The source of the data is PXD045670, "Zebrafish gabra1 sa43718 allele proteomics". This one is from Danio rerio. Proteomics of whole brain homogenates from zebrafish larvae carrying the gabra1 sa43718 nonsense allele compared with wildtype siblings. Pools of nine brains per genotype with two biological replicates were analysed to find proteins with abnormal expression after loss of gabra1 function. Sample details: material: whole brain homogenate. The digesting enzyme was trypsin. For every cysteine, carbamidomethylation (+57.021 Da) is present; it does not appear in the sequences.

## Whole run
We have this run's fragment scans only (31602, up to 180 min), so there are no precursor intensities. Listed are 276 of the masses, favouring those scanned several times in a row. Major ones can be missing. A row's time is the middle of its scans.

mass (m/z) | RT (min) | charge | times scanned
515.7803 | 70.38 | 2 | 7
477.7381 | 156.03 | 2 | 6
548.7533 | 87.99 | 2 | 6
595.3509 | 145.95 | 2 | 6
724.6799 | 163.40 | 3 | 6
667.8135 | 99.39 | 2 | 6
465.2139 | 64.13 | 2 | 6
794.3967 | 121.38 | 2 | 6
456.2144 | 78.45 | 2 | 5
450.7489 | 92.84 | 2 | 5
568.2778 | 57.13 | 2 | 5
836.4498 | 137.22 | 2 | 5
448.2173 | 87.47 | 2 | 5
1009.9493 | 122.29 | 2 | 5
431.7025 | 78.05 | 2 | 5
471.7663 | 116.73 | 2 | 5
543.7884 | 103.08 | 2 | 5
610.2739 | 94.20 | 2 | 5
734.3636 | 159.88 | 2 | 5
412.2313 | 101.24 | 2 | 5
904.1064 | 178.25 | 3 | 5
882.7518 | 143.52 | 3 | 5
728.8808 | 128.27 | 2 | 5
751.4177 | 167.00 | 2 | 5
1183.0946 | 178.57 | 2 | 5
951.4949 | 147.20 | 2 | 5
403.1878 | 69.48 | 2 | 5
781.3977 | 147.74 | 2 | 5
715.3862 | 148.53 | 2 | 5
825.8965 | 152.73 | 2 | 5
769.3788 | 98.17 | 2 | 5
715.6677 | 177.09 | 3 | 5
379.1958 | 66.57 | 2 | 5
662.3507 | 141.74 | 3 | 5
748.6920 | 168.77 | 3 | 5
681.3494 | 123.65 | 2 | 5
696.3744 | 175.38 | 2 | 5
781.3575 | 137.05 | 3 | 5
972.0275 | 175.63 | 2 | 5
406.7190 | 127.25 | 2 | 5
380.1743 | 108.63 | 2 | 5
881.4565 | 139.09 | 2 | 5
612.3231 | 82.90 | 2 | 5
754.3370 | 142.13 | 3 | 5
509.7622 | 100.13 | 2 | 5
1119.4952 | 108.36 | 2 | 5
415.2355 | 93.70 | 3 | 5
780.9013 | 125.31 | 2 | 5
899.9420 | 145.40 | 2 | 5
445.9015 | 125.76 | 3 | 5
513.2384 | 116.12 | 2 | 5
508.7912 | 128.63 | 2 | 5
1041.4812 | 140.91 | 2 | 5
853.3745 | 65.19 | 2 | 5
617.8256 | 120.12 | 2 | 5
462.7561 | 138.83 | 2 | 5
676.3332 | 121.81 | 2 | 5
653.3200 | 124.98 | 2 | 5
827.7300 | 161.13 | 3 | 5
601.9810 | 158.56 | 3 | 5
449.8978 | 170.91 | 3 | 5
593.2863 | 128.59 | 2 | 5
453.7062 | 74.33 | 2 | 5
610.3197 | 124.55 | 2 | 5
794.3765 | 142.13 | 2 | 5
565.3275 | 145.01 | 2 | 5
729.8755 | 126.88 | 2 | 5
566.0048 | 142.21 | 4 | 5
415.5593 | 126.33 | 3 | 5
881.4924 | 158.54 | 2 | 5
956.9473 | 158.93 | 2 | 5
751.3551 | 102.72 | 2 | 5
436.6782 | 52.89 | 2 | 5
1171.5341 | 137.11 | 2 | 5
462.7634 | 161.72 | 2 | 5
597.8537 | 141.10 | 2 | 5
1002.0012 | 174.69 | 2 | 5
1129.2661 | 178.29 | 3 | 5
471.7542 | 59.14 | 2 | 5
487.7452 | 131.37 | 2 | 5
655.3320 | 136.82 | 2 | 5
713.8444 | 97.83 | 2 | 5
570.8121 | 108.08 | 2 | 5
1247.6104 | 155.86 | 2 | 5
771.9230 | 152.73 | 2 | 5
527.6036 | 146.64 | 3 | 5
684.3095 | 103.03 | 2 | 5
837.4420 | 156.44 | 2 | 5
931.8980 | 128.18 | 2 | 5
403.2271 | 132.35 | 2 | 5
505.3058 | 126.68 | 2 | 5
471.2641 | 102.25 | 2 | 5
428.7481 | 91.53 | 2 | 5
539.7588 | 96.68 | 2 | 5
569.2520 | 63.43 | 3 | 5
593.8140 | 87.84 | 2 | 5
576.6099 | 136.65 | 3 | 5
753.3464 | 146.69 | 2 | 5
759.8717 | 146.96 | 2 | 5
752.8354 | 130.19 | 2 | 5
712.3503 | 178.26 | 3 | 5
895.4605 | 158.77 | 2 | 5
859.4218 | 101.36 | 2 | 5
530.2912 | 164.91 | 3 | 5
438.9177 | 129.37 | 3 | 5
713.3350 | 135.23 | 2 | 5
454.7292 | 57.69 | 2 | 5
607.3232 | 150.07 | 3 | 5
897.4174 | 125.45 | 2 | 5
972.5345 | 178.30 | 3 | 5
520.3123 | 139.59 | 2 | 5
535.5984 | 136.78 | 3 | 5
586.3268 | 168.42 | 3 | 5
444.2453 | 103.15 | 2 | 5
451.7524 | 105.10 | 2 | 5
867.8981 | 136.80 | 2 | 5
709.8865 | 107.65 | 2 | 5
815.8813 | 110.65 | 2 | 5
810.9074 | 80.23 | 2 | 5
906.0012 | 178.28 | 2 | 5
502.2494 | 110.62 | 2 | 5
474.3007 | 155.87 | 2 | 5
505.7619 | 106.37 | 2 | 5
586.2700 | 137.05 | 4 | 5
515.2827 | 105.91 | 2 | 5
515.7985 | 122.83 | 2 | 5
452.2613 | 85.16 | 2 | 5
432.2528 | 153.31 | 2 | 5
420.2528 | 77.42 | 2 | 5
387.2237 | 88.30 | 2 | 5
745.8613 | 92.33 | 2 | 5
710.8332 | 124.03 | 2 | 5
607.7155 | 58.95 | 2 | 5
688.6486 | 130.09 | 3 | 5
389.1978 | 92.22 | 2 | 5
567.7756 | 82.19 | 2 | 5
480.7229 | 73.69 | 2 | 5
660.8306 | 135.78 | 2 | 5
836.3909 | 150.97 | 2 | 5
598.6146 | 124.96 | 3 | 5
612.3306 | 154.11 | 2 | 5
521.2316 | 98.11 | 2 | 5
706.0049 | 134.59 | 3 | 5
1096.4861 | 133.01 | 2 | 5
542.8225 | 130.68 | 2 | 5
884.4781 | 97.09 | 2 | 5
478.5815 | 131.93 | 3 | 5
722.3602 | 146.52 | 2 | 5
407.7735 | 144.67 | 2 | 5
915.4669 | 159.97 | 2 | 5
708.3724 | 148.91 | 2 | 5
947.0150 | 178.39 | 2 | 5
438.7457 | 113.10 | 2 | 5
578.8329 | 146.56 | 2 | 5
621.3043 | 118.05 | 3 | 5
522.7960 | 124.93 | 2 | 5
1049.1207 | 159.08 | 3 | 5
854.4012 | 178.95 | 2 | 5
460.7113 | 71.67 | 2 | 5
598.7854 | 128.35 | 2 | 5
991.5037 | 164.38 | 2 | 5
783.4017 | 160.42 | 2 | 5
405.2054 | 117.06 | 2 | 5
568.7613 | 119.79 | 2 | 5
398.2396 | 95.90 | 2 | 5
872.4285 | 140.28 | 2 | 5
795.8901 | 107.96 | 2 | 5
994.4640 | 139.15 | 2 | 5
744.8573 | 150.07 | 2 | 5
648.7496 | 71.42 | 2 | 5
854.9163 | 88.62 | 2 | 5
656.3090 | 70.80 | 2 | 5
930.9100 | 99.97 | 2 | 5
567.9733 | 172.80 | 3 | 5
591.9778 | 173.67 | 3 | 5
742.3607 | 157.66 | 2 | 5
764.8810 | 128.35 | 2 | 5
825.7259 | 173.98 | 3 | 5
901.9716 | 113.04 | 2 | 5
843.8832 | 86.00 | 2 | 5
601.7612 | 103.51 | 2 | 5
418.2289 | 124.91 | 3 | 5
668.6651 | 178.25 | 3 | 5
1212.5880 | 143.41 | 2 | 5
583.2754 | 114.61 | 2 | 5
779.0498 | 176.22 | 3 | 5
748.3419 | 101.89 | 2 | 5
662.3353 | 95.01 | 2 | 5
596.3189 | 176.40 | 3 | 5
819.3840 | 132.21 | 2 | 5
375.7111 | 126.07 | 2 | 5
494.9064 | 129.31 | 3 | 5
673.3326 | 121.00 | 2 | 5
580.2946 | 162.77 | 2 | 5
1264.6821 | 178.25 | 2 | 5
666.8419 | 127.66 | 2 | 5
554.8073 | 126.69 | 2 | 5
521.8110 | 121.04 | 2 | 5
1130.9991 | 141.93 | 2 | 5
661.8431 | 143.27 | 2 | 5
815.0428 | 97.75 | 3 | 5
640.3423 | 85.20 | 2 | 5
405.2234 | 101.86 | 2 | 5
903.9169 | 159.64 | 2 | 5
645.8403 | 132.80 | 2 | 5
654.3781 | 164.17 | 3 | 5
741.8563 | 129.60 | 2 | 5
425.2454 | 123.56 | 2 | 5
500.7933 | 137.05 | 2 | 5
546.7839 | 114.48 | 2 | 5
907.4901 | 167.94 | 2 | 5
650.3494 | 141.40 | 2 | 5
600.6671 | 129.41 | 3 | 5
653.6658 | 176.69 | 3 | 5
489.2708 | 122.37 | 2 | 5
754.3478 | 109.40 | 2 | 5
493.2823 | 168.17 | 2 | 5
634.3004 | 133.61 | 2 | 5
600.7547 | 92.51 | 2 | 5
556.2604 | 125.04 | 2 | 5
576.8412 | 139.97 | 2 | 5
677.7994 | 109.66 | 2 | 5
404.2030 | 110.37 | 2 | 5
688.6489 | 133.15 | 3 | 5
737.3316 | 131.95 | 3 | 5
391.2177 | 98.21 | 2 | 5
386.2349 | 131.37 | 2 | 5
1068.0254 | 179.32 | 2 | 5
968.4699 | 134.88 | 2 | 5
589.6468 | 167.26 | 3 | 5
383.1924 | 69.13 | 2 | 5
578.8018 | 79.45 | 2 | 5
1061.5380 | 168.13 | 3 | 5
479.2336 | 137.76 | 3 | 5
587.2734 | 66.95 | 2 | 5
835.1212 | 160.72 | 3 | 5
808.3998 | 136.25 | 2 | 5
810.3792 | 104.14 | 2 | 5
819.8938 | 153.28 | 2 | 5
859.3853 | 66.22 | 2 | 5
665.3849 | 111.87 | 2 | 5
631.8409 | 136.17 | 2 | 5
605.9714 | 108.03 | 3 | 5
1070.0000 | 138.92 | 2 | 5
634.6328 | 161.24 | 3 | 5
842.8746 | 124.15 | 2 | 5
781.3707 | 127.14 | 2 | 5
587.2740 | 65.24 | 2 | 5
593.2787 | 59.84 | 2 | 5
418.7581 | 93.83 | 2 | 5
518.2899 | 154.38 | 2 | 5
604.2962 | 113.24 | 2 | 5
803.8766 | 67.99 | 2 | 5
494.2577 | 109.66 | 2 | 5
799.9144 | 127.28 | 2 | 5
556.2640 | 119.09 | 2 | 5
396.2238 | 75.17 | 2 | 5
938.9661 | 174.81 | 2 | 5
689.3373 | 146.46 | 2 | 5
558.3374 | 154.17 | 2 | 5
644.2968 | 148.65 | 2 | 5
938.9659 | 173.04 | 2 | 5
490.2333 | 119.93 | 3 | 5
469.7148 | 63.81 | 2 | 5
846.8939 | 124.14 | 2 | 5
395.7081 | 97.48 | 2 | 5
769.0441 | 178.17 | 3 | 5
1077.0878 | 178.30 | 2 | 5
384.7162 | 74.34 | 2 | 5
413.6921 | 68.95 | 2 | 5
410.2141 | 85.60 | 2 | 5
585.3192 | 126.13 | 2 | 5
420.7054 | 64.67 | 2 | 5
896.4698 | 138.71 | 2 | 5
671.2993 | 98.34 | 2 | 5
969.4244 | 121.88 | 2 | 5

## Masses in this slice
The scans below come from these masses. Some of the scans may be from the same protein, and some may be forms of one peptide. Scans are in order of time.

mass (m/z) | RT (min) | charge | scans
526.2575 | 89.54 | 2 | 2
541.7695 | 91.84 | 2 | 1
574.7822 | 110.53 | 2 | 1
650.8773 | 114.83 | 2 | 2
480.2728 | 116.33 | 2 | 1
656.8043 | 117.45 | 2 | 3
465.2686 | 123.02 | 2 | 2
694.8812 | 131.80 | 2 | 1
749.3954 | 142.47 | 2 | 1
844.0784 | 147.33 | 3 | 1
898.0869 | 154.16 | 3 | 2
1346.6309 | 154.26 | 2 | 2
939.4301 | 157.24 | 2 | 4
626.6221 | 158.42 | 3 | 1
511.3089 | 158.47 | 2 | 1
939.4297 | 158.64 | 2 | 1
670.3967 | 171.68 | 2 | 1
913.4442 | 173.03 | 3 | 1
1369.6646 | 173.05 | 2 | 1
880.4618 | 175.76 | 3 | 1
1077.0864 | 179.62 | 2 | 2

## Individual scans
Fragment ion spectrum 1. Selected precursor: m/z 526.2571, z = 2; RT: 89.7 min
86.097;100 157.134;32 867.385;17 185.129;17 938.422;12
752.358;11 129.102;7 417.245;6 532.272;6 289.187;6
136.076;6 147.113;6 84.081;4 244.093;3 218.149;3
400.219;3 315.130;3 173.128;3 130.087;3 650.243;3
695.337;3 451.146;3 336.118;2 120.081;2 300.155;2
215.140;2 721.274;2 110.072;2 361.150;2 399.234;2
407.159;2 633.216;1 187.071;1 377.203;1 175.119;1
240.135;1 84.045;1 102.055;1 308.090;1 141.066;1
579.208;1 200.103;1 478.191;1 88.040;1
Peak labels:
* 147.113 = y1 +K
* 218.149 = y2 +A
* 289.187 = y3 +A
* 417.245 = y4 +Q
* 532.272 = y5 +D
* 695.337 = y6 +Y
* 752.358 = y7 +G
* 867.385 = y8 +D
* 938.422 = y9 +A
* 185.129 = b2 +IA
* 300.155 = b3 +D
* 129.102 = y1-H2O
* 130.087 = y1-NH3
* 399.234 = y4-H2O
* 400.219 = y4-NH3
* 157.134 = a2
* 187.071 = internal AD
* 200.103 = internal QA
* 244.093 = internal DQ
* 315.130 = internal DQA
* 336.118 = internal DGY
* 407.159 = internal YDQ
* 451.146 = internal DGYD
* 478.191 = internal YDQA
* 84.045 = Q-NH3 immonium
* 84.081 = K-NH3 immonium
* 86.097 = L/I immonium
* 88.040 = D immonium
* 136.076 = Y immonium
Leading candidate: IADGYDQAAK 0.99
From: T-complex protein 1 subunit epsilon (cct5, Q6NVI6)

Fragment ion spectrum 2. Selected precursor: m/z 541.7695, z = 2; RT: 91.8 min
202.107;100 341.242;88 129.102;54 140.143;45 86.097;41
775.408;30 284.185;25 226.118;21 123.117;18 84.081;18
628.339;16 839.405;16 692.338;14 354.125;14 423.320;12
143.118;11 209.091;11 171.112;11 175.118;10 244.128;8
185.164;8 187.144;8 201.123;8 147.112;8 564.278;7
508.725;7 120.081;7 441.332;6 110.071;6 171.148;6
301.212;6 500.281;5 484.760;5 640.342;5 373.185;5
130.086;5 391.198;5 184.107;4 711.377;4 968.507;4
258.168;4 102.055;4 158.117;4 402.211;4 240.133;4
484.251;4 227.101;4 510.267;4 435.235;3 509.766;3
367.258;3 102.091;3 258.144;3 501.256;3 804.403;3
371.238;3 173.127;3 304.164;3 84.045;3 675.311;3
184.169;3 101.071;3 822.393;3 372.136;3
Peak labels:
* 175.118 = y1 +R
* 435.235 = y3 +M[Oxidation]I
* 564.278 = y4 +E
* 692.338 = y5 +Q
* 839.405 = y6 +F
* 484.251 = y7 2+ +K
* 244.128 = b2 +DK
* 391.198 = b3 +F
* 371.238 = y3-CH4SO
* 500.281 = y4-CH4SO
* 628.339 = y5-CH4SO
* 675.311 = y5-NH3
* 775.408 = y6-CH4SO
* 226.118 = b2-H2O
* 227.101 = b2-NH3
* 373.185 = b3-H2O
* 509.766 = precursor-CH4SO 2+
* 84.045 = E-H2O immonium
* 84.081 = K-NH3 immonium
* 86.097 = L/I immonium
* 101.071 = Q immonium
* 102.055 = E immonium
* 120.081 = F immonium
* 510.267 = precursor-CH4SO 2+ iso1
Leading candidate: DKFQEM[Oxidation]IR 0.99
From: T-complex protein 1 subunit epsilon (cct5, Q6NVI6)

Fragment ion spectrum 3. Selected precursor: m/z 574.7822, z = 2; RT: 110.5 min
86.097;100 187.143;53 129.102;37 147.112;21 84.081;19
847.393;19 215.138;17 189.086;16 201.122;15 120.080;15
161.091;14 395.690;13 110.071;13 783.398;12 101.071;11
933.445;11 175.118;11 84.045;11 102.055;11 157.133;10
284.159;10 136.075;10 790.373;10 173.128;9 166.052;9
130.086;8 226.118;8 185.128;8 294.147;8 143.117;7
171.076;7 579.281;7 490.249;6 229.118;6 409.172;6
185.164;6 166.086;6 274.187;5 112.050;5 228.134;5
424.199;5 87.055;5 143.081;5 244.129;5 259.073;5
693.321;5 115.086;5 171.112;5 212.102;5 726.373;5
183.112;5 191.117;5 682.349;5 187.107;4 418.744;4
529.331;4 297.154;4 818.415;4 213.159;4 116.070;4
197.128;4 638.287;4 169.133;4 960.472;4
Peak labels:
* 166.052 = y1 +M[Oxidation]
* 294.147 = y2 +K
* 409.172 = y3 +D
* 579.281 = y5 +GL
* 693.321 = y6 +N
* 790.373 = y7 +P
* 395.690 = y7 2+
* 847.393 = y8 +G
* 424.199 = y8 2+
* 960.472 = y9 +L
* 189.086 = b2 +TS
* 102.055 = y1-CH4SO
* 726.373 = y7-CH4SO
* 783.398 = y8-CH4SO
* 171.076 = b2-H2O
* 284.159 = b3-H2O
* 161.091 = a2
* 84.081 = K-NH3 immonium
* 86.097 = L/I immonium
* 87.055 = N immonium
Leading candidate: TSLGPNGLDKM[Oxidation] 0.99
From: T-complex protein 1 subunit epsilon (cct5, Q6NVI6)

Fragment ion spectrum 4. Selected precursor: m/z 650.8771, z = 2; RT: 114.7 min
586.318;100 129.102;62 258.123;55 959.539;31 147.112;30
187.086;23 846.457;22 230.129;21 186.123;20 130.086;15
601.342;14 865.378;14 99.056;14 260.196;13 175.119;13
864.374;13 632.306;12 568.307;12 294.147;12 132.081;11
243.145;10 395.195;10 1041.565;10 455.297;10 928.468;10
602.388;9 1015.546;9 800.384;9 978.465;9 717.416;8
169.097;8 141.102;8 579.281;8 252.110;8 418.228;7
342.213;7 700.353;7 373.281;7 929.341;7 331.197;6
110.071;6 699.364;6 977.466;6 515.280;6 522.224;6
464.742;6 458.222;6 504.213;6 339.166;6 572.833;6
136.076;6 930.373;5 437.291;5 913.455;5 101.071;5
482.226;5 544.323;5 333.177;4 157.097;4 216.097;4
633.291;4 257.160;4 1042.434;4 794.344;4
Peak labels:
* 147.112 = y1 +K
* 260.196 = y2 +I
* 373.281 = y3 +L
* 602.388 = y5 +TQ
* 717.416 = y6 +D
* 846.457 = y7 +E
* 959.539 = y8 +L
* 544.323 = y9 2+ +K
* 572.833 = y10 2+ +G
* 601.342 = y11 2+ +G
* 157.097 = b2 +VG
* 342.213 = b4 +GK
* 455.297 = b5 +L
* 699.364 = b7 +ED
* 928.468 = b9 +TQ
* 464.742 = b9 2+
* 1041.565 = b10 +L
* 130.086 = y1-NH3
* 437.291 = b5-H2O
* 129.102 = a2
* 186.123 = a3
* 243.145 = internal GGK
* 458.222 = internal DTQL
* 101.071 = Q immonium
Leading candidate: VGGKLEDTQLIK 0.99
From: T-complex protein 1 subunit epsilon (cct5, Q6NVI6)

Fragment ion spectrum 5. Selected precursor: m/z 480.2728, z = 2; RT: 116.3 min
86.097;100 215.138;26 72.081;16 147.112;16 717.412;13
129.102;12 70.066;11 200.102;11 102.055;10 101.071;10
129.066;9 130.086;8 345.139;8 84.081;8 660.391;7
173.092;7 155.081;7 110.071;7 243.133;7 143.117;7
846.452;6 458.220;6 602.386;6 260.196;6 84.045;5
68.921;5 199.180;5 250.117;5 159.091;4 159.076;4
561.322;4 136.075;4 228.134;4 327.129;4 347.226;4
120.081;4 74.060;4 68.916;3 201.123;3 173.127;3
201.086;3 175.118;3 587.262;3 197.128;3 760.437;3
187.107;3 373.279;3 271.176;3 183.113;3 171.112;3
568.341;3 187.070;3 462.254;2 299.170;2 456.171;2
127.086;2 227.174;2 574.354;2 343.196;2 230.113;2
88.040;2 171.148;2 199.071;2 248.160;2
Compared with scan 4, the neutral mass is about 341.21 Da lighter. Shared peaks include scan 4's y1, y2, y3, y5, y6 and y7. Shifted by that mass: that scan's b9 to 587.262 (b5 here).
Peak labels:
* 147.112 = y1 +K
* 260.196 = y2 +I
* 373.279 = y3 +L
* 602.386 = y5 +TQ
* 717.412 = y6 +D
* 846.452 = y7 +E
* 243.133 = b2 +LE
* 587.262 = b5 +DTQ
* 129.102 = y1-H2O
* 130.086 = y1-NH3
* 215.138 = a2
* 199.180 = internal LI-CO
* 227.174 = internal LI
* 230.113 = internal TQ
* 327.129 = internal DTQ-H2O
* 343.196 = internal TQL
* 345.139 = internal DTQ
* 458.220 = internal DTQL
* 74.060 = T immonium
* 84.045 = E-H2O immonium
* 84.081 = K-NH3 immonium
* 86.097 = L/I immonium
* 88.040 = D immonium
* 101.071 = Q immonium
* 102.055 = E immonium
Leading candidate: LEDTQLIK 0.99
From: T-complex protein 1 subunit epsilon (cct5, Q6NVI6)

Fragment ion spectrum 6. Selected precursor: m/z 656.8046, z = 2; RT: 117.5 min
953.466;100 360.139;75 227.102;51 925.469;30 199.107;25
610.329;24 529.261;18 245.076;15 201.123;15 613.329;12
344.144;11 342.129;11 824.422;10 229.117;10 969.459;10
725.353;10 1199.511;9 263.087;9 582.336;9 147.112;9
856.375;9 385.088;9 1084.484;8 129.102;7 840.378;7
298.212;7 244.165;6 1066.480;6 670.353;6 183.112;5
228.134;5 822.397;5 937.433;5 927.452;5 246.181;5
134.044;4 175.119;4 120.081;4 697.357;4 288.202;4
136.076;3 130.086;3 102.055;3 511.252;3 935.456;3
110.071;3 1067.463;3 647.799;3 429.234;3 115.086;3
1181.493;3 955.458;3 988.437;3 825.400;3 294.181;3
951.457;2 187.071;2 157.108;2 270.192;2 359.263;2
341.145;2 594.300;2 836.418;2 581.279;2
Peak labels:
* 134.044 = y1 +D
* 263.087 = y2 +E
* 360.139 = y3 +P
* 856.375 = y8
* 969.459 = y9 +I
* 1084.484 = y10 +D
* 1199.511 = y11 +D
* 229.117 = b2 +ID
* 344.144 = b3 +D
* 613.329 = b5 +IR
* 670.353 = b6 +G
* 824.422 = b8 +PG
* 953.466 = b9 +E
* 245.076 = y2-H2O
* 342.129 = y3-H2O
* 951.457 = y9-H2O
* 1066.480 = y10-H2O
* 1067.463 = y10-NH3
* 1181.493 = y11-H2O
* 935.456 = b9-H2O
* 581.279 = b11-H2O 2+
* 201.123 = a2
* 925.469 = a9
* 647.799 = precursor-H2O 2+
* 187.071 = internal GE
* 199.107 = internal EP-CO
* 227.102 = internal EP
* 270.192 = internal IR
* 341.145 = internal GPGE
* 102.055 = E immonium
Leading candidate: IDDIRGPGEPED 0.99
From: T-complex protein 1 subunit epsilon (cct5, Q6NVI6)

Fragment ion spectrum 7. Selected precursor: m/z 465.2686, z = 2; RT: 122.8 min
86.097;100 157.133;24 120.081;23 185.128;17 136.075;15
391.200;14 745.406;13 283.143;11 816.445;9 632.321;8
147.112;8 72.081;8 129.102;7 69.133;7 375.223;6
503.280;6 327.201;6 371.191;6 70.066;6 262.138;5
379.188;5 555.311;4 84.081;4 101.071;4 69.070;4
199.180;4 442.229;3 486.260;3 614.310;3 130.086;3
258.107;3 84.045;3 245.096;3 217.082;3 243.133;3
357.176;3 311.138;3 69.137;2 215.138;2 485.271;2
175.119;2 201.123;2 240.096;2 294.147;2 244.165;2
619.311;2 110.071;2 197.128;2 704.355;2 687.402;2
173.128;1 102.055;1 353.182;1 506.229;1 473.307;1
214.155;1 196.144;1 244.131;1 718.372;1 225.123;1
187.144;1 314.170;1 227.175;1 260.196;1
Peak labels:
* 147.112 = y1 +K
* 262.138 = y2 +D
* 375.223 = y3 +L
* 503.280 = y4 +Q
* 632.321 = y5 +E
* 745.406 = y6 +I
* 816.445 = y7 +A
* 185.128 = b2 +IA
* 555.311 = b5 +IEQ
* 129.102 = y1-H2O
* 130.086 = y1-NH3
* 244.131 = y2-H2O
* 485.271 = y4-H2O
* 614.310 = y5-H2O
* 157.133 = a2
* 215.138 = internal IE-CO
* 225.123 = internal IE-H2O
* 240.096 = internal EQ-H2O
* 243.133 = internal IE
* 258.107 = internal EQ
* 314.170 = internal AIE
* 353.182 = internal IEQ-H2O
* 357.176 = internal QLD
* 371.191 = internal IEQ
* 442.229 = internal AIEQ
* 84.045 = E-H2O immonium
* 84.081 = K-NH3 immonium
* 86.097 = L/I immonium
* 101.071 = Q immonium
* 102.055 = E immonium
Leading candidate: IAIEQLDK 0.99
From: T-complex protein 1 subunit epsilon (cct5, Q6NVI6)

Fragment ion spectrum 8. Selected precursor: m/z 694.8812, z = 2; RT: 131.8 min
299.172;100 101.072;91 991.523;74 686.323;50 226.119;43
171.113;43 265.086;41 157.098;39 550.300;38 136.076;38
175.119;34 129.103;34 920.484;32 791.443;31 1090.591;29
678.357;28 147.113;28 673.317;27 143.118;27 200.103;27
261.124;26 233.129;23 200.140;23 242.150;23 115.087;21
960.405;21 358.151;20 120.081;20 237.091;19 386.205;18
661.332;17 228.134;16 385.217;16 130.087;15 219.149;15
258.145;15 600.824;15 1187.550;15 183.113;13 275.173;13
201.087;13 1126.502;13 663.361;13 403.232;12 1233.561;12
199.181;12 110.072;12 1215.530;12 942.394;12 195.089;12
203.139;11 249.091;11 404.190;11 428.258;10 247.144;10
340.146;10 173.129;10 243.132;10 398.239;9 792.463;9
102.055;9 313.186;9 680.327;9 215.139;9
Peak labels:
* 147.113 = y1 +K
* 275.173 = y2 +Q
* 403.232 = y3 +Q
* 550.300 = y4 +F
* 678.357 = y5 +Q
* 791.443 = y6 +I
* 920.484 = y7 +E
* 991.523 = y8 +A
* 1090.591 = y9 +V
* 171.113 = b2 +VA
* 299.172 = b3 +Q
* 398.239 = b4 +V
* 129.103 = y1-H2O
* 130.087 = y1-NH3
* 258.145 = y2-NH3
* 385.217 = y3-H2O
* 386.205 = y3-NH3
* 661.332 = y5-NH3
* 600.824 = y10-H2O 2+
* 143.118 = a2
* 101.072 = Q immonium
* 102.055 = E immonium
* 120.081 = F immonium
Leading candidate: VAQVAEIQFQQK 0.99
From: Erlin-1 (erlin1, Q58EG2)

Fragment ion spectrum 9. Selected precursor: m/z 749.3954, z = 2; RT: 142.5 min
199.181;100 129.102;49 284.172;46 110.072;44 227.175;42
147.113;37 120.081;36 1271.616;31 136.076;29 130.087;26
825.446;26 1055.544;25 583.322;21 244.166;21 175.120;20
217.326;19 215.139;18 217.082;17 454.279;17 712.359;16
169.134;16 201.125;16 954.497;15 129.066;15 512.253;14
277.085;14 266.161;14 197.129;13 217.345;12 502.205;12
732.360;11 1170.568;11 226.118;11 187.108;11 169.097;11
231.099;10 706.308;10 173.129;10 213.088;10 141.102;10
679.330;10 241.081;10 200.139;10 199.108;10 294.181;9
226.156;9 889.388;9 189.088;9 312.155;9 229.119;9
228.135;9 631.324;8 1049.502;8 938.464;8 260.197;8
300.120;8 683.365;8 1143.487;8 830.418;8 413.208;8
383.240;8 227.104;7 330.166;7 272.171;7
Peak labels:
* 147.113 = y1 +K
* 284.172 = y2 +H
* 383.240 = y3 +V
* 454.279 = y4 +A
* 583.322 = y5 +E
* 712.359 = y6 +E
* 825.446 = y7 +L
* 954.497 = y8 +E
* 1055.544 = y9 +T
* 1170.568 = y10 +D
* 1271.616 = y11 +T
* 227.175 = b2 +LL
* 129.102 = y1-H2O
* 130.087 = y1-NH3
* 266.161 = y2-H2O
* 199.181 = a2
* 189.088 = internal TD-CO
* 197.129 = internal LT-H2O
* 213.088 = internal TE-H2O
* 215.139 = internal LT
* 217.082 = internal TD
* 231.099 = internal TE
* 312.155 = internal LTD-H2O
* 330.166 = internal LTD
* 110.072 = H immonium
Leading candidate: LLTDTELEEAVHK 0.99
From: 28S ribosomal protein S22, mitochondrial (mrps22, A5PLF9)

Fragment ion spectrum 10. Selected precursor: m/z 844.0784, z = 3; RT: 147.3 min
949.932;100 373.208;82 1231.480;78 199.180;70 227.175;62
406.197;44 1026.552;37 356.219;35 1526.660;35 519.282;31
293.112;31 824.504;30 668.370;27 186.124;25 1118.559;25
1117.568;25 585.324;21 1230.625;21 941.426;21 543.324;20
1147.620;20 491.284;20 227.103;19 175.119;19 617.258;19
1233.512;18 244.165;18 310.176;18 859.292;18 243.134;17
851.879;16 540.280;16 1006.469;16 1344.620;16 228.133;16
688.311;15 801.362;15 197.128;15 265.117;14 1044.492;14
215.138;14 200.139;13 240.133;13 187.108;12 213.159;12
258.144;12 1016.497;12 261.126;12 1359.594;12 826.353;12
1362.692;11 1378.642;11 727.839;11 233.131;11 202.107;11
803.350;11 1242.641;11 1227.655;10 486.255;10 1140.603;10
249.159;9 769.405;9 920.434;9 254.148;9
Peak labels:
* 373.208 = y3 +PEK
* 187.108 = y3 2+
* 688.311 = y6 +AED
* 803.350 = y7 +D
* 1231.480 = y11
* 1359.594 = y12 +K
* 801.362 = y14 2+ +NQ
* 851.879 = y15 2+ +T
* 949.932 = y17 2+ +PV
* 1006.469 = y18 2+ +I
* 227.175 = b2 +IL
* 356.219 = b3 +E
* 519.282 = b4 +Y
* 258.144 = y2-H2O
* 941.426 = y17-NH3 2+
* 1026.552 = b9-NH3
* 199.180 = a2
* 491.284 = a4
* 197.128 = internal PV
* 215.138 = internal LE-CO
* 227.103 = internal PE
* 243.134 = internal LE
* 265.117 = internal EY-CO
* 293.112 = internal EY
* 406.197 = internal LEY
* 540.280 = internal PVTNQ
* 668.370 = internal PVTNQK
Leading candidate: ILEYIPVTNQKPDTDDAEDPEK 0.99
From: Probable ATP-dependent RNA helicase DDX23 isoform X1 (ddx23, A0AC58IJ23)

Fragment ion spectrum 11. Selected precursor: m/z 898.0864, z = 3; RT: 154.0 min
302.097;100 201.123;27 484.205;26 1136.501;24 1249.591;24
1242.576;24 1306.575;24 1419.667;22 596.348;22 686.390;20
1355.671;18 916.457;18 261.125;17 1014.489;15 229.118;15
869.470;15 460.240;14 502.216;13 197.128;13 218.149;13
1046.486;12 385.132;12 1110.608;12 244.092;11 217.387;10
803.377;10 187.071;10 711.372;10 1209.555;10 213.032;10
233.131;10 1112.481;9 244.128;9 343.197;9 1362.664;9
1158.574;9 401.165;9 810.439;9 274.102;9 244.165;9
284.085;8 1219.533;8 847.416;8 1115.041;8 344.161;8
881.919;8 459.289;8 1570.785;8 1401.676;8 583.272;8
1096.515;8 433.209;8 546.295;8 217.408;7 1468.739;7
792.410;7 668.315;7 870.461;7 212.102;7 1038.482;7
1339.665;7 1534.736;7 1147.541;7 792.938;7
Peak labels:
* 218.149 = y2 +AK
* 459.289 = y4 +QI
* 596.348 = y5 +H
* 711.372 = y6 +D
* 810.439 = y7 +V
* 1219.533 = y10 +M[Oxidation]M[Oxidation]D
* 1306.575 = y11 +S
* 1419.667 = y12 +L
* 1046.486 = y19 2+
* 302.097 = b3 +DGE
* 401.165 = b4 +V
* 502.216 = b5 +T
* 201.123 = y2-NH3
* 1242.576 = y11-CH4SO
* 1468.739 = y13-CH4SO
* 1014.489 = y19-CH4SO 2+
* 284.085 = b3-H2O
* 484.205 = b5-H2O
* 583.272 = b6-H2O
* 274.102 = a3
* 244.092 = internal DGA
* 343.197 = internal GATI
Leading candidate: DGEVTVTNDGATILSM[Oxidation]M[Oxidation]DVDHQIAK 0.99
From: T-complex protein 1 subunit epsilon (cct5, Q6NVI6)

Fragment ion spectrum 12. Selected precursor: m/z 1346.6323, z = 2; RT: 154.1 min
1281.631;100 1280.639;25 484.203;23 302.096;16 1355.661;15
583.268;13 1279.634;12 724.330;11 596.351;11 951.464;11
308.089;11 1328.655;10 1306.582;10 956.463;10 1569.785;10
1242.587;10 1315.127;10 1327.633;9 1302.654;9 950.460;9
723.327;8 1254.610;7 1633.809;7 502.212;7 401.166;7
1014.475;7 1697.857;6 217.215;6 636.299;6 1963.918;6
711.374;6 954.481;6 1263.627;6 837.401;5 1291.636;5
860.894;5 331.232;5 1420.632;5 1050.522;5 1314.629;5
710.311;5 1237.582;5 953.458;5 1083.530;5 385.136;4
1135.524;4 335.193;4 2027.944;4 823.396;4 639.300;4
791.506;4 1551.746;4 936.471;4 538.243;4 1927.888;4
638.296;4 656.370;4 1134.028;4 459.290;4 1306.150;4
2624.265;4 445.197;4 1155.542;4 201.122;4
Same neutral mass as scan 11, in a different charge state and at about the same time. The peaks in common include that scan's b3, b4, b5, y4, y5, y6 and y11.
Peak labels:
* 331.232 = y3 +IAK
* 459.290 = y4 +Q
* 596.351 = y5 +H
* 711.374 = y6 +D
* 1306.582 = y11
* 1633.809 = y14 +TIL
* 302.096 = b3 +DGE
* 401.166 = b4 +V
* 502.212 = b5 +T
* 201.122 = y2-NH3
* 1155.542 = y10-CH4SO
* 1355.661 = y12-CH4SO
* 1569.785 = y14-CH4SO
* 484.203 = b5-H2O
* 583.268 = b6-H2O
Leading candidate: DGEVTVTNDGATILSM[Oxidation]M[Oxidation]DVDHQIAK 0.90
From: T-complex protein 1 subunit epsilon (cct5, Q6NVI6)

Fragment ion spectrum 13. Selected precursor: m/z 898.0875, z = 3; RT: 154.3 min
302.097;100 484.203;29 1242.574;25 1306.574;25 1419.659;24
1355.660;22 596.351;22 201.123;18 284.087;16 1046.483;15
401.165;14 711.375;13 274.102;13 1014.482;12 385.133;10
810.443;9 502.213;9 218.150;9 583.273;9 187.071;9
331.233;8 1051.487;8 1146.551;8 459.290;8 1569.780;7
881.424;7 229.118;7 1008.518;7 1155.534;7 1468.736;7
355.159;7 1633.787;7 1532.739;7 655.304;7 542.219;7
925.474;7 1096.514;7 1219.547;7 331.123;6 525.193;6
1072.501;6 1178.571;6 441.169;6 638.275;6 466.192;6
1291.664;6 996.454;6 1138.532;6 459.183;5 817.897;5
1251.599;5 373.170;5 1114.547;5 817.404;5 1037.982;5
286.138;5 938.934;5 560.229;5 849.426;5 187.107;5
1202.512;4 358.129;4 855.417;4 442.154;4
The same precursor as scan 11 and at about the same time. Recurring here: scan 11's y4, y5, y6, y7, y10, y11, y12 and y19 2+.
Peak labels:
* 218.150 = y2 +AK
* 331.233 = y3 +I
* 459.290 = y4 +Q
* 596.351 = y5 +H
* 711.375 = y6 +D
* 810.443 = y7 +V
* 925.474 = y8 +D
* 1072.501 = y9 +M[Oxidation]
* 1219.547 = y10 +M[Oxidation]
* 1306.574 = y11 +S
* 1419.659 = y12 +L
* 1532.739 = y13 +I
* 1633.787 = y14 +T
* 817.404 = y14 2+
* 881.424 = y16 2+ +GA
* 938.934 = y17 2+ +D
* 1046.483 = y19 2+ +TN
* 1146.551 = y21 2+ +TV
* 302.097 = b3 +DGE
* 401.165 = b4 +V
* 502.213 = b5 +T
* 201.123 = y2-NH3
* 1202.512 = y10-NH3
* 1242.574 = y11-CH4SO
* 1355.660 = y12-CH4SO
* 1468.736 = y13-CH4SO
* 1569.780 = y14-CH4SO
* 849.426 = y16-CH4SO 2+
* 1014.482 = y19-CH4SO 2+
* 1037.982 = y19-NH3 2+
* 1114.547 = y21-CH4SO 2+
* 1251.599 = y23-H2O 2+
* 284.087 = b3-H2O
* 484.203 = b5-H2O
* 583.273 = b6-H2O
* 274.102 = a3
* 373.170 = a4
* 187.071 = internal GE
* 229.118 = internal EV
* 286.138 = internal GEV
* 331.123 = internal TND
Leading candidate: DGEVTVTNDGATILSM[Oxidation]M[Oxidation]DVDHQIAK 0.99
From: T-complex protein 1 subunit epsilon (cct5, Q6NVI6)

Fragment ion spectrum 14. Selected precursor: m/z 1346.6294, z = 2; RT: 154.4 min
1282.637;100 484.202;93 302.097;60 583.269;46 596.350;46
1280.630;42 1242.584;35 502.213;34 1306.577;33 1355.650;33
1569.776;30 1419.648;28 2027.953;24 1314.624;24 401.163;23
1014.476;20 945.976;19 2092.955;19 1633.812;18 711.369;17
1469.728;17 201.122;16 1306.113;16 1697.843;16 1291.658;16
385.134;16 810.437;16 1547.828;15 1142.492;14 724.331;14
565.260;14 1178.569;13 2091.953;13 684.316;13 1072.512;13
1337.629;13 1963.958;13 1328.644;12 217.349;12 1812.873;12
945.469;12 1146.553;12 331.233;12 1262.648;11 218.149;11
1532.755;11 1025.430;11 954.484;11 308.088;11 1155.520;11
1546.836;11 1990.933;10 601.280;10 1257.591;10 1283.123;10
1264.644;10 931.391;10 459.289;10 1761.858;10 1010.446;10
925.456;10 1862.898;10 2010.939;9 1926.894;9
Same neutral mass as scan 13, in a different charge state and at about the same time. Recurring here: that scan's y7, y8, y9, y11, y12, y13, y14 and y21 2+.
Peak labels:
* 218.149 = y2 +AK
* 331.233 = y3 +I
* 459.289 = y4 +Q
* 596.350 = y5 +H
* 711.369 = y6 +D
* 810.437 = y7 +V
* 925.456 = y8 +D
* 1072.512 = y9 +M[Oxidation]
* 1306.577 = y11 +SM[Oxidation]
* 1419.648 = y12 +L
* 1532.755 = y13 +I
* 1633.812 = y14 +T
* 1761.858 = y16 +GA
* 1990.933 = y18 +ND
* 2091.953 = y19 +T
* 1146.553 = y21 2+ +TV
* 302.097 = b3 +DGE
* 401.163 = b4 +V
* 502.213 = b5 +T
* 601.280 = b6 +V
* 931.391 = b9 +TND
* 201.122 = y2-NH3
* 1355.650 = y12-CH4SO
* 1697.843 = y16-CH4SO
* 1812.873 = y17-CH4SO
* 2027.953 = y19-CH4SO
* 484.202 = b5-H2O
* 583.269 = b6-H2O
* 684.316 = b7-H2O
* 1142.492 = b12-H2O
* 1314.624 = precursor-CH4SO 2+
* 1337.629 = precursor-H2O 2+
* 2092.955 = y19 iso1
Leading candidate: DGEVTVTNDGATILSM[Oxidation]M[Oxidation]DVDHQIAK 0.99
From: T-complex protein 1 subunit epsilon (cct5, Q6NVI6)

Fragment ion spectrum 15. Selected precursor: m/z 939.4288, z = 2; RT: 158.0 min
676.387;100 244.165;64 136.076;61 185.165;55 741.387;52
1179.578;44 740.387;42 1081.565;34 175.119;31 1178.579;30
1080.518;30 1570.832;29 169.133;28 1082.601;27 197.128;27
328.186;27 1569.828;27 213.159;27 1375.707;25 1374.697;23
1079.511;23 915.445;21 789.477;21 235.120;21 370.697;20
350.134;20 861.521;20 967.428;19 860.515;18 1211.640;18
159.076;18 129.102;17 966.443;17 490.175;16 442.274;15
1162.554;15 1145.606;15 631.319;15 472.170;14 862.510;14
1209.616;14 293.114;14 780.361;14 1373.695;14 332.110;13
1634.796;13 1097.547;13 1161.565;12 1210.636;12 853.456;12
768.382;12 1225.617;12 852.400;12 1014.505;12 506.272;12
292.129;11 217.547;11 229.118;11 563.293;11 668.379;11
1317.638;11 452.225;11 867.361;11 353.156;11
Peak labels:
* 244.165 = y2 +PK
* 631.319 = y5 +NSW
* 768.382 = y6 +H
* 915.445 = y7 +F
* 1014.505 = y8 +V
* 1161.565 = y9 +M[Oxidation]
* 159.076 = b2 +SA
* 490.175 = b5 +SDE
* 129.102 = y1-H2O
* 1097.547 = y9-CH4SO
* 1225.617 = y10-CH4SO
* 472.170 = b5-H2O
Leading candidate: SASDEVQM[Oxidation]VFHNSWPK 0.90
From: Fibroblast growth factor-binding protein 2b isoform X1 (fgfbp2b, A0AC58J152)

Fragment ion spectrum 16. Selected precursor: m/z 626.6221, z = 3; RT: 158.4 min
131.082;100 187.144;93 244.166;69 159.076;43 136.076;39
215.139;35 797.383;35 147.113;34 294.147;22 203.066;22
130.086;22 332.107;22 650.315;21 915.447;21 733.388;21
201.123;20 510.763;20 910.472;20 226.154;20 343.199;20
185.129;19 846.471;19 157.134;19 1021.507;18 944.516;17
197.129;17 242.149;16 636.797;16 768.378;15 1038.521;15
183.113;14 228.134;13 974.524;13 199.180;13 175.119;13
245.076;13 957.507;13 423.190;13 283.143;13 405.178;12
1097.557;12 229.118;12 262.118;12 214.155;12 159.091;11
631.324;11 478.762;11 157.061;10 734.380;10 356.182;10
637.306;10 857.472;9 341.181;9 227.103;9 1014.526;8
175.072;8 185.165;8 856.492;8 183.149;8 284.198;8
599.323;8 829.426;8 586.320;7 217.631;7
The same neutral mass as scan 15, in a different charge state and at about the same time. Shared peaks include scan 15's b2, y2, y5, y6 and y7.
Peak labels:
* 147.113 = y1 +K
* 244.166 = y2 +P
* 631.324 = y5 +NSW
* 768.378 = y6 +H
* 915.447 = y7 +F
* 159.076 = b2 +SA
* 130.086 = y1-NH3
* 226.154 = y2-H2O
* 1097.557 = y9-CH4SO
* 636.797 = y10-NH3 2+
* 131.082 = a2
* 332.107 = internal SDE
* 159.091 = W immonium
Leading candidate: SASDEVQM[Oxidation]VFHNSWPK 0.90
From: Fibroblast growth factor-binding protein 2b isoform X1 (fgfbp2b, A0AC58J152)

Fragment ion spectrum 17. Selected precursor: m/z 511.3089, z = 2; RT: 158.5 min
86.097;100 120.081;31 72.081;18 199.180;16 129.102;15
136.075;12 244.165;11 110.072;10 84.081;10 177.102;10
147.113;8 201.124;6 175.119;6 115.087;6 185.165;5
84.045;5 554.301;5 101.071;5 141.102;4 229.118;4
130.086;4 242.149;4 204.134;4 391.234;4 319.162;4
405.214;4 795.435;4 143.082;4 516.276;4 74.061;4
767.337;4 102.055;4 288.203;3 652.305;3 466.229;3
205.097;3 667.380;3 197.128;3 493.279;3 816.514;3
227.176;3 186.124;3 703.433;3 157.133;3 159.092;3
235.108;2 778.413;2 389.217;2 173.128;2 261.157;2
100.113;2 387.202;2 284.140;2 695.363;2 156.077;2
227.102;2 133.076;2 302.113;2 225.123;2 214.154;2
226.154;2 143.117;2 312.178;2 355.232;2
Peak labels:
* 147.113 = y1 +K
* 244.165 = y2 +P
* 391.234 = y3 +F
* 554.301 = y4 +Y
* 667.380 = y5 +I
* 795.435 = y6 +Q
* 227.176 = b2 +II
* 355.232 = b3 +Q
* 129.102 = y1-H2O
* 130.086 = y1-NH3
* 226.154 = y2-H2O
* 778.413 = y6-NH3
* 199.180 = a2
* 214.154 = internal IQ-CO
* 242.149 = internal IQ
* 405.214 = internal QIY
* 84.045 = Q-NH3 immonium
* 84.081 = K-NH3 immonium
* 86.097 = L/I immonium
* 101.071 = Q immonium
* 120.081 = F immonium
* 136.075 = Y immonium
Leading candidate: IIQIYFPK 0.99
From: 28S ribosomal protein S22, mitochondrial (mrps22, A5PLF9)

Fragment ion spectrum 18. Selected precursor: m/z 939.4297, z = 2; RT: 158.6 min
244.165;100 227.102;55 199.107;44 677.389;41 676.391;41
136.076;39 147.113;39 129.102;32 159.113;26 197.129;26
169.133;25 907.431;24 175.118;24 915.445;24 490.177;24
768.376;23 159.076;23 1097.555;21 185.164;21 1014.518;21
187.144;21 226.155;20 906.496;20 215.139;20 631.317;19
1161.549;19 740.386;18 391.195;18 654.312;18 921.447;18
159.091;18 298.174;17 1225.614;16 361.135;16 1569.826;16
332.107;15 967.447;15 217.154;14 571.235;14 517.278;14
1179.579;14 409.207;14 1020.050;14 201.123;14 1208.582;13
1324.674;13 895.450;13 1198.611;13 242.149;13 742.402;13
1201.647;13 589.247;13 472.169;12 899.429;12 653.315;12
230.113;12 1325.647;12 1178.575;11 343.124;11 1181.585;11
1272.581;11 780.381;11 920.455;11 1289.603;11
The same neutral mass as scan 16, in a different charge state and at about the same time. Recurring here: scan 16's b2, y1, y2, y5, y6 and y7.
Peak labels:
* 147.113 = y1 +K
* 244.165 = y2 +P
* 517.278 = y4 +SW
* 631.317 = y5 +N
* 768.376 = y6 +H
* 915.445 = y7 +F
* 1014.518 = y8 +V
* 1161.549 = y9 +M[Oxidation]
* 1289.603 = y10 +Q
* 159.076 = b2 +SA
* 361.135 = b4 +SD
* 490.177 = b5 +E
* 589.247 = b6 +V
* 129.102 = y1-H2O
* 226.155 = y2-H2O
* 1097.555 = y9-CH4SO
* 1225.614 = y10-CH4SO
* 1272.581 = y10-NH3
* 1324.674 = y11-CH4SO
* 343.124 = b4-H2O
* 472.169 = b5-H2O
* 571.235 = b6-H2O
* 907.431 = precursor-CH4SO 2+
* 332.107 = internal SDE
* 159.091 = W immonium
Leading candidate: SASDEVQM[Oxidation]VFHNSWPK 0.99
From: Fibroblast growth factor-binding protein 2b isoform X1 (fgfbp2b, A0AC58J152)

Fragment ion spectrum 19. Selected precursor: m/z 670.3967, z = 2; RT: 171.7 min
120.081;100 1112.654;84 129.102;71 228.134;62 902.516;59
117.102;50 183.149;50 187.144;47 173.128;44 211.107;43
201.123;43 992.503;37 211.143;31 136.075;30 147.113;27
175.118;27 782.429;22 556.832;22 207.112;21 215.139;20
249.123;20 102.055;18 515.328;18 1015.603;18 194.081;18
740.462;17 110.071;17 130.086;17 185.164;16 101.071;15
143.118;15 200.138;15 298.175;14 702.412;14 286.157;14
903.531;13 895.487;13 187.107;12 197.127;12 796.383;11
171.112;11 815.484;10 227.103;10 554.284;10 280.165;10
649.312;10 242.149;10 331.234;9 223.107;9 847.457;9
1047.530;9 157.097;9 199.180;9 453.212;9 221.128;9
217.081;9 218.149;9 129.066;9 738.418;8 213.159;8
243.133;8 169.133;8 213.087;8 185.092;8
Peak labels:
* 147.113 = y1 +K
* 218.149 = y2 +A
* 331.234 = y3 +L
* 815.484 = y7
* 902.516 = y8 +S
* 1015.603 = y9 +L
* 1112.654 = y10 +P
* 556.832 = y10 2+
* 228.134 = b2 +VQ
* 129.102 = y1-H2O
* 130.086 = y1-NH3
* 201.123 = y2-NH3
* 211.107 = b2-NH3
* 200.138 = a2
* 280.165 = internal PLS-H2O
* 298.175 = internal PLS
* 101.071 = Q immonium
* 102.055 = E immonium
Leading candidate: VQPLSLEELLAK 0.99
From: Probable ATP-dependent RNA helicase DDX23 isoform X1 (ddx23, A0AC58IJ23)

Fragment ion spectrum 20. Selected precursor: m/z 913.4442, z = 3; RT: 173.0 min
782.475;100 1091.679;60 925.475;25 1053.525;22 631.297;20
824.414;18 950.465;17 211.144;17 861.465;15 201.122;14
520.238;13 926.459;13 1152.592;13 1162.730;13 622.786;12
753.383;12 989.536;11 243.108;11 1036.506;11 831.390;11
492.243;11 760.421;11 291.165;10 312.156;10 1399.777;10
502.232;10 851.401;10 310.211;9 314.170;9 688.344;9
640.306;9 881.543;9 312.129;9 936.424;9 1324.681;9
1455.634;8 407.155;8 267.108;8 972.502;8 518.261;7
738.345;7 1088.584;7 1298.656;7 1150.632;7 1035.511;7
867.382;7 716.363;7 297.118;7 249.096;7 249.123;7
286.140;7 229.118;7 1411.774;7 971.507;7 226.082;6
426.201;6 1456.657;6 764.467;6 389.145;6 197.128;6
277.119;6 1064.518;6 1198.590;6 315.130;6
Peak labels:
* 291.165 = y3 +GSK
* 753.383 = y7
* 824.414 = y8 +A
* 925.475 = y9 +T
* 1053.525 = y10 +Q
* 1152.592 = y11 +V
* 286.140 = b3 +IGD
* 520.238 = b5 +SF
* 716.363 = b7 +PV
* 831.390 = b8 +D
* 760.421 = y8-CH4SO
* 861.465 = y9-CH4SO
* 1035.511 = y10-H2O
* 1036.506 = y10-NH3
* 518.261 = y10-H2O 2+
* 502.232 = b5-H2O
* 1455.634 = b14-H2O
* 492.243 = a5
* 312.156 = internal PVD
* 407.155 = internal GDSF
* 426.201 = internal VDPN
Leading candidate: IGDSFPVDPNNTESLVQTAM[Oxidation]TTLGSK 0.90
From: T-complex protein 1 subunit epsilon (cct5, Q6NVI6)
Likely also present: QAHELSNAVNQSLLAAPLVPPQLTVK [z=3] - y7 782.475, b8 851.401, y8 881.543, b9 950.465, b10 1064.518, y10 1091.679

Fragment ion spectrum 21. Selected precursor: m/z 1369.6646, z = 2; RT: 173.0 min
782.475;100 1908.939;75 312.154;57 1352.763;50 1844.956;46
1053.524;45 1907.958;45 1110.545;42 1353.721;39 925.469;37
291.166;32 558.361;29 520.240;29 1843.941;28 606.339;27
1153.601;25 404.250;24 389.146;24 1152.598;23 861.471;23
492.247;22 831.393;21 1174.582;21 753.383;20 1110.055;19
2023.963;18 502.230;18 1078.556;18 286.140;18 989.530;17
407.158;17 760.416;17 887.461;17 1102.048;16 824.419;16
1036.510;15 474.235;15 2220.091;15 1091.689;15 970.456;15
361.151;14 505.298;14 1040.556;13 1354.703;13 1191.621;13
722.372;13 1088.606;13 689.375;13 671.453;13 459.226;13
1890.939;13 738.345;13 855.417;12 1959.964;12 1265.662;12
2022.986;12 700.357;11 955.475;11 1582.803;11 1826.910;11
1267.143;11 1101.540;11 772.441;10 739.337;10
Same neutral mass as scan 20, at another charge and at about the same time. Recurring here: scan 20's b5, b8, y3, y7, y8, y9, y10 and y11.
Peak labels:
* 291.166 = y3 +GSK
* 404.250 = y4 +L
* 505.298 = y5 +T
* 606.339 = y6 +T
* 753.383 = y7 +M[Oxidation]
* 824.419 = y8 +A
* 925.469 = y9 +T
* 1053.524 = y10 +Q
* 1152.598 = y11 +V
* 1265.662 = y12 +L
* 1582.803 = y15 +TES
* 1907.958 = y18 +PNN
* 2022.986 = y19 +D
* 1110.055 = y21 2+ +PV
* 286.140 = b3 +IGD
* 520.240 = b5 +SF
* 831.393 = b8 +PVD
* 760.416 = y8-CH4SO
* 861.471 = y9-CH4SO
* 989.530 = y10-CH4SO
* 1036.510 = y10-NH3
* 1843.941 = y18-CH4SO
* 1890.939 = y18-NH3
* 1101.540 = y21-NH3 2+
* 1174.582 = y22-H2O 2+
* 502.230 = b5-H2O
* 492.247 = a5
* 312.154 = internal PVD
* 407.158 = internal GDSF
* 459.226 = internal FPVD
* 1102.048 = y21-NH3 2+ iso1
* 1153.601 = y11 iso1
* 1844.956 = y18-CH4SO iso1
Leading candidate: IGDSFPVDPNNTESLVQTAM[Oxidation]TTLGSK 0.99
From: T-complex protein 1 subunit epsilon (cct5, Q6NVI6)

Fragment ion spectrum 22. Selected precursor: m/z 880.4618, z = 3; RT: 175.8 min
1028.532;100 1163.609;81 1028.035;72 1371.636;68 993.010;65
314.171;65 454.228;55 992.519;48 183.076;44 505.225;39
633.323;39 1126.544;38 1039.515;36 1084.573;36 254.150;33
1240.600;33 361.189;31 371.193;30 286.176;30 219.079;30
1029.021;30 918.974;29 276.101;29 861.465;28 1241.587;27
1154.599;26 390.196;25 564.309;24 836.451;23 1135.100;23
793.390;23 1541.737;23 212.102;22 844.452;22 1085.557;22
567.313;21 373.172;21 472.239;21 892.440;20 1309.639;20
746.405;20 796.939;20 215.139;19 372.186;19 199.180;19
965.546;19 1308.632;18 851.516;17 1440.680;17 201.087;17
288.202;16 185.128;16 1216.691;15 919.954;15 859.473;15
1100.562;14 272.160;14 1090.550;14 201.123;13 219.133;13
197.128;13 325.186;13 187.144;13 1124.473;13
Peak labels:
* 390.196 = y3 +QDK
* 505.225 = y4 +D
* 633.323 = y5 +K
* 746.405 = y6 +I
* 1216.691 = y10
* 796.939 = y13 2+ +YGR
* 861.465 = y14 2+ +E
* 918.974 = y15 2+ +D
* 992.519 = y16 2+ +F
* 1028.035 = y17 2+ +A
* 1084.573 = y18 2+ +L
* 1135.100 = y19 2+ +T
* 1163.609 = y20 2+ +G
* 201.087 = b2 +[Acetyl]-SA
* 314.171 = b3 +L
* 371.193 = b4 +G
* 472.239 = b5 +T
* 372.186 = y3-H2O
* 373.172 = y3-NH3
* 1154.599 = y20-H2O 2+
* 183.076 = b2-H2O
* 454.228 = b5-H2O
* 567.313 = b6-H2O
* 286.176 = a3
* 185.128 = internal AL
* 187.144 = internal TL-CO
* 197.128 = internal TL-H2O
* 215.139 = internal TL
* 254.150 = internal LGT-H2O
* 272.160 = internal LGT
* 1028.532 = y17 2+ iso1
Leading candidate: [Acetyl]-SALGTLAFDEYGRPFIIIKDQDK 0.99
From: T-complex protein 1 subunit epsilon (cct5, Q6NVI6)

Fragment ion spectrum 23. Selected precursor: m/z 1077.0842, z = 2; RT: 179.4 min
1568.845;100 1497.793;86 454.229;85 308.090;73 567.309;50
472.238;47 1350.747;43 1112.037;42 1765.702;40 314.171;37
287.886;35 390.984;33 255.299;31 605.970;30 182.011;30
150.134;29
Peak labels:
* 1350.747 = y11
* 1497.793 = y12 +F
* 1568.845 = y13 +A
* 314.171 = b3 +[Acetyl]-SAL
* 472.238 = b5 +GT
* 454.229 = b5-H2O
* 567.309 = b6-H2O
Leading candidate: [Acetyl]-SALGTLAFDEYGRPFIIIK 0.90
From: T-complex protein 1 subunit epsilon (cct5, Q6NVI6)

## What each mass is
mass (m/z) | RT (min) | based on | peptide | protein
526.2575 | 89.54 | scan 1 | IADGYDQAAK | cct5
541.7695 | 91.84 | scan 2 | DKFQEM[Oxidation]IR | cct5
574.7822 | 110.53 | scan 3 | TSLGPNGLDKM[Oxidation] | cct5
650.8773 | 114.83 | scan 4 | VGGKLEDTQLIK | cct5
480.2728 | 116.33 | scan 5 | LEDTQLIK | cct5
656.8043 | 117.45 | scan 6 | IDDIRGPGEPED | cct5
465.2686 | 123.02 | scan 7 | IAIEQLDK | cct5
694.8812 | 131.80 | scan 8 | VAQVAEIQFQQK | erlin1
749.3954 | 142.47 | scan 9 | LLTDTELEEAVHK | mrps22
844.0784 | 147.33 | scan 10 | ILEYIPVTNQKPDTDDAEDPEK | ddx23
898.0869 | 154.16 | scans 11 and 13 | DGEVTVTNDGATILSM[Oxidation]M[Oxidation]DVDHQIAK | cct5
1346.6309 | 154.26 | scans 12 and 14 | DGEVTVTNDGATILSM[Oxidation]M[Oxidation]DVDHQIAK | cct5
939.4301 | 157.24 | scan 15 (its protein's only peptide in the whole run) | SASDEVQM[Oxidation]VFHNSWPK | fgfbp2b (rests on one peptide)
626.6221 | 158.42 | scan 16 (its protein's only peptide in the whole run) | SASDEVQM[Oxidation]VFHNSWPK | fgfbp2b (rests on one peptide)
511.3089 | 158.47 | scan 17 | IIQIYFPK | mrps22
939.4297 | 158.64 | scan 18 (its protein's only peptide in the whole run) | SASDEVQM[Oxidation]VFHNSWPK | fgfbp2b (rests on one peptide)
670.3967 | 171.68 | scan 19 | VQPLSLEELLAK | ddx23
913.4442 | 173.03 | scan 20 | IGDSFPVDPNNTESLVQTAM[Oxidation]TTLGSK | cct5
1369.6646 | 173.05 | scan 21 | IGDSFPVDPNNTESLVQTAM[Oxidation]TTLGSK | cct5
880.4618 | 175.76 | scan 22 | [Acetyl]-SALGTLAFDEYGRPFIIIKDQDK | cct5
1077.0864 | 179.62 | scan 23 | [Acetyl]-SALGTLAFDEYGRPFIIIK | cct5

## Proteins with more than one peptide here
- Scans 1, 2, 3, 4, 5, 6, 7, 11, 12, 13, 14, 20, 21, 22 and 23: 11 peptides of T-complex protein 1 subunit epsilon (cct5, Q6NVI6). These scans cover residues 2-24, 50-60, 65-89, 133-176, 215-226, 283-290 and 530-541 of its 541 residues.
- Scans 9 and 17: 2 peptides of 28S ribosomal protein S22, mitochondrial (mrps22, A5PLF9). These scans cover residues 87-99 and 174-181 of its 340 residues.
- Scans 10 and 19: 2 peptides of Probable ATP-dependent RNA helicase DDX23 isoform X1 (ddx23, A0AC58IJ23). These scans cover residues 130-141 and 557-578 of its 811 residues.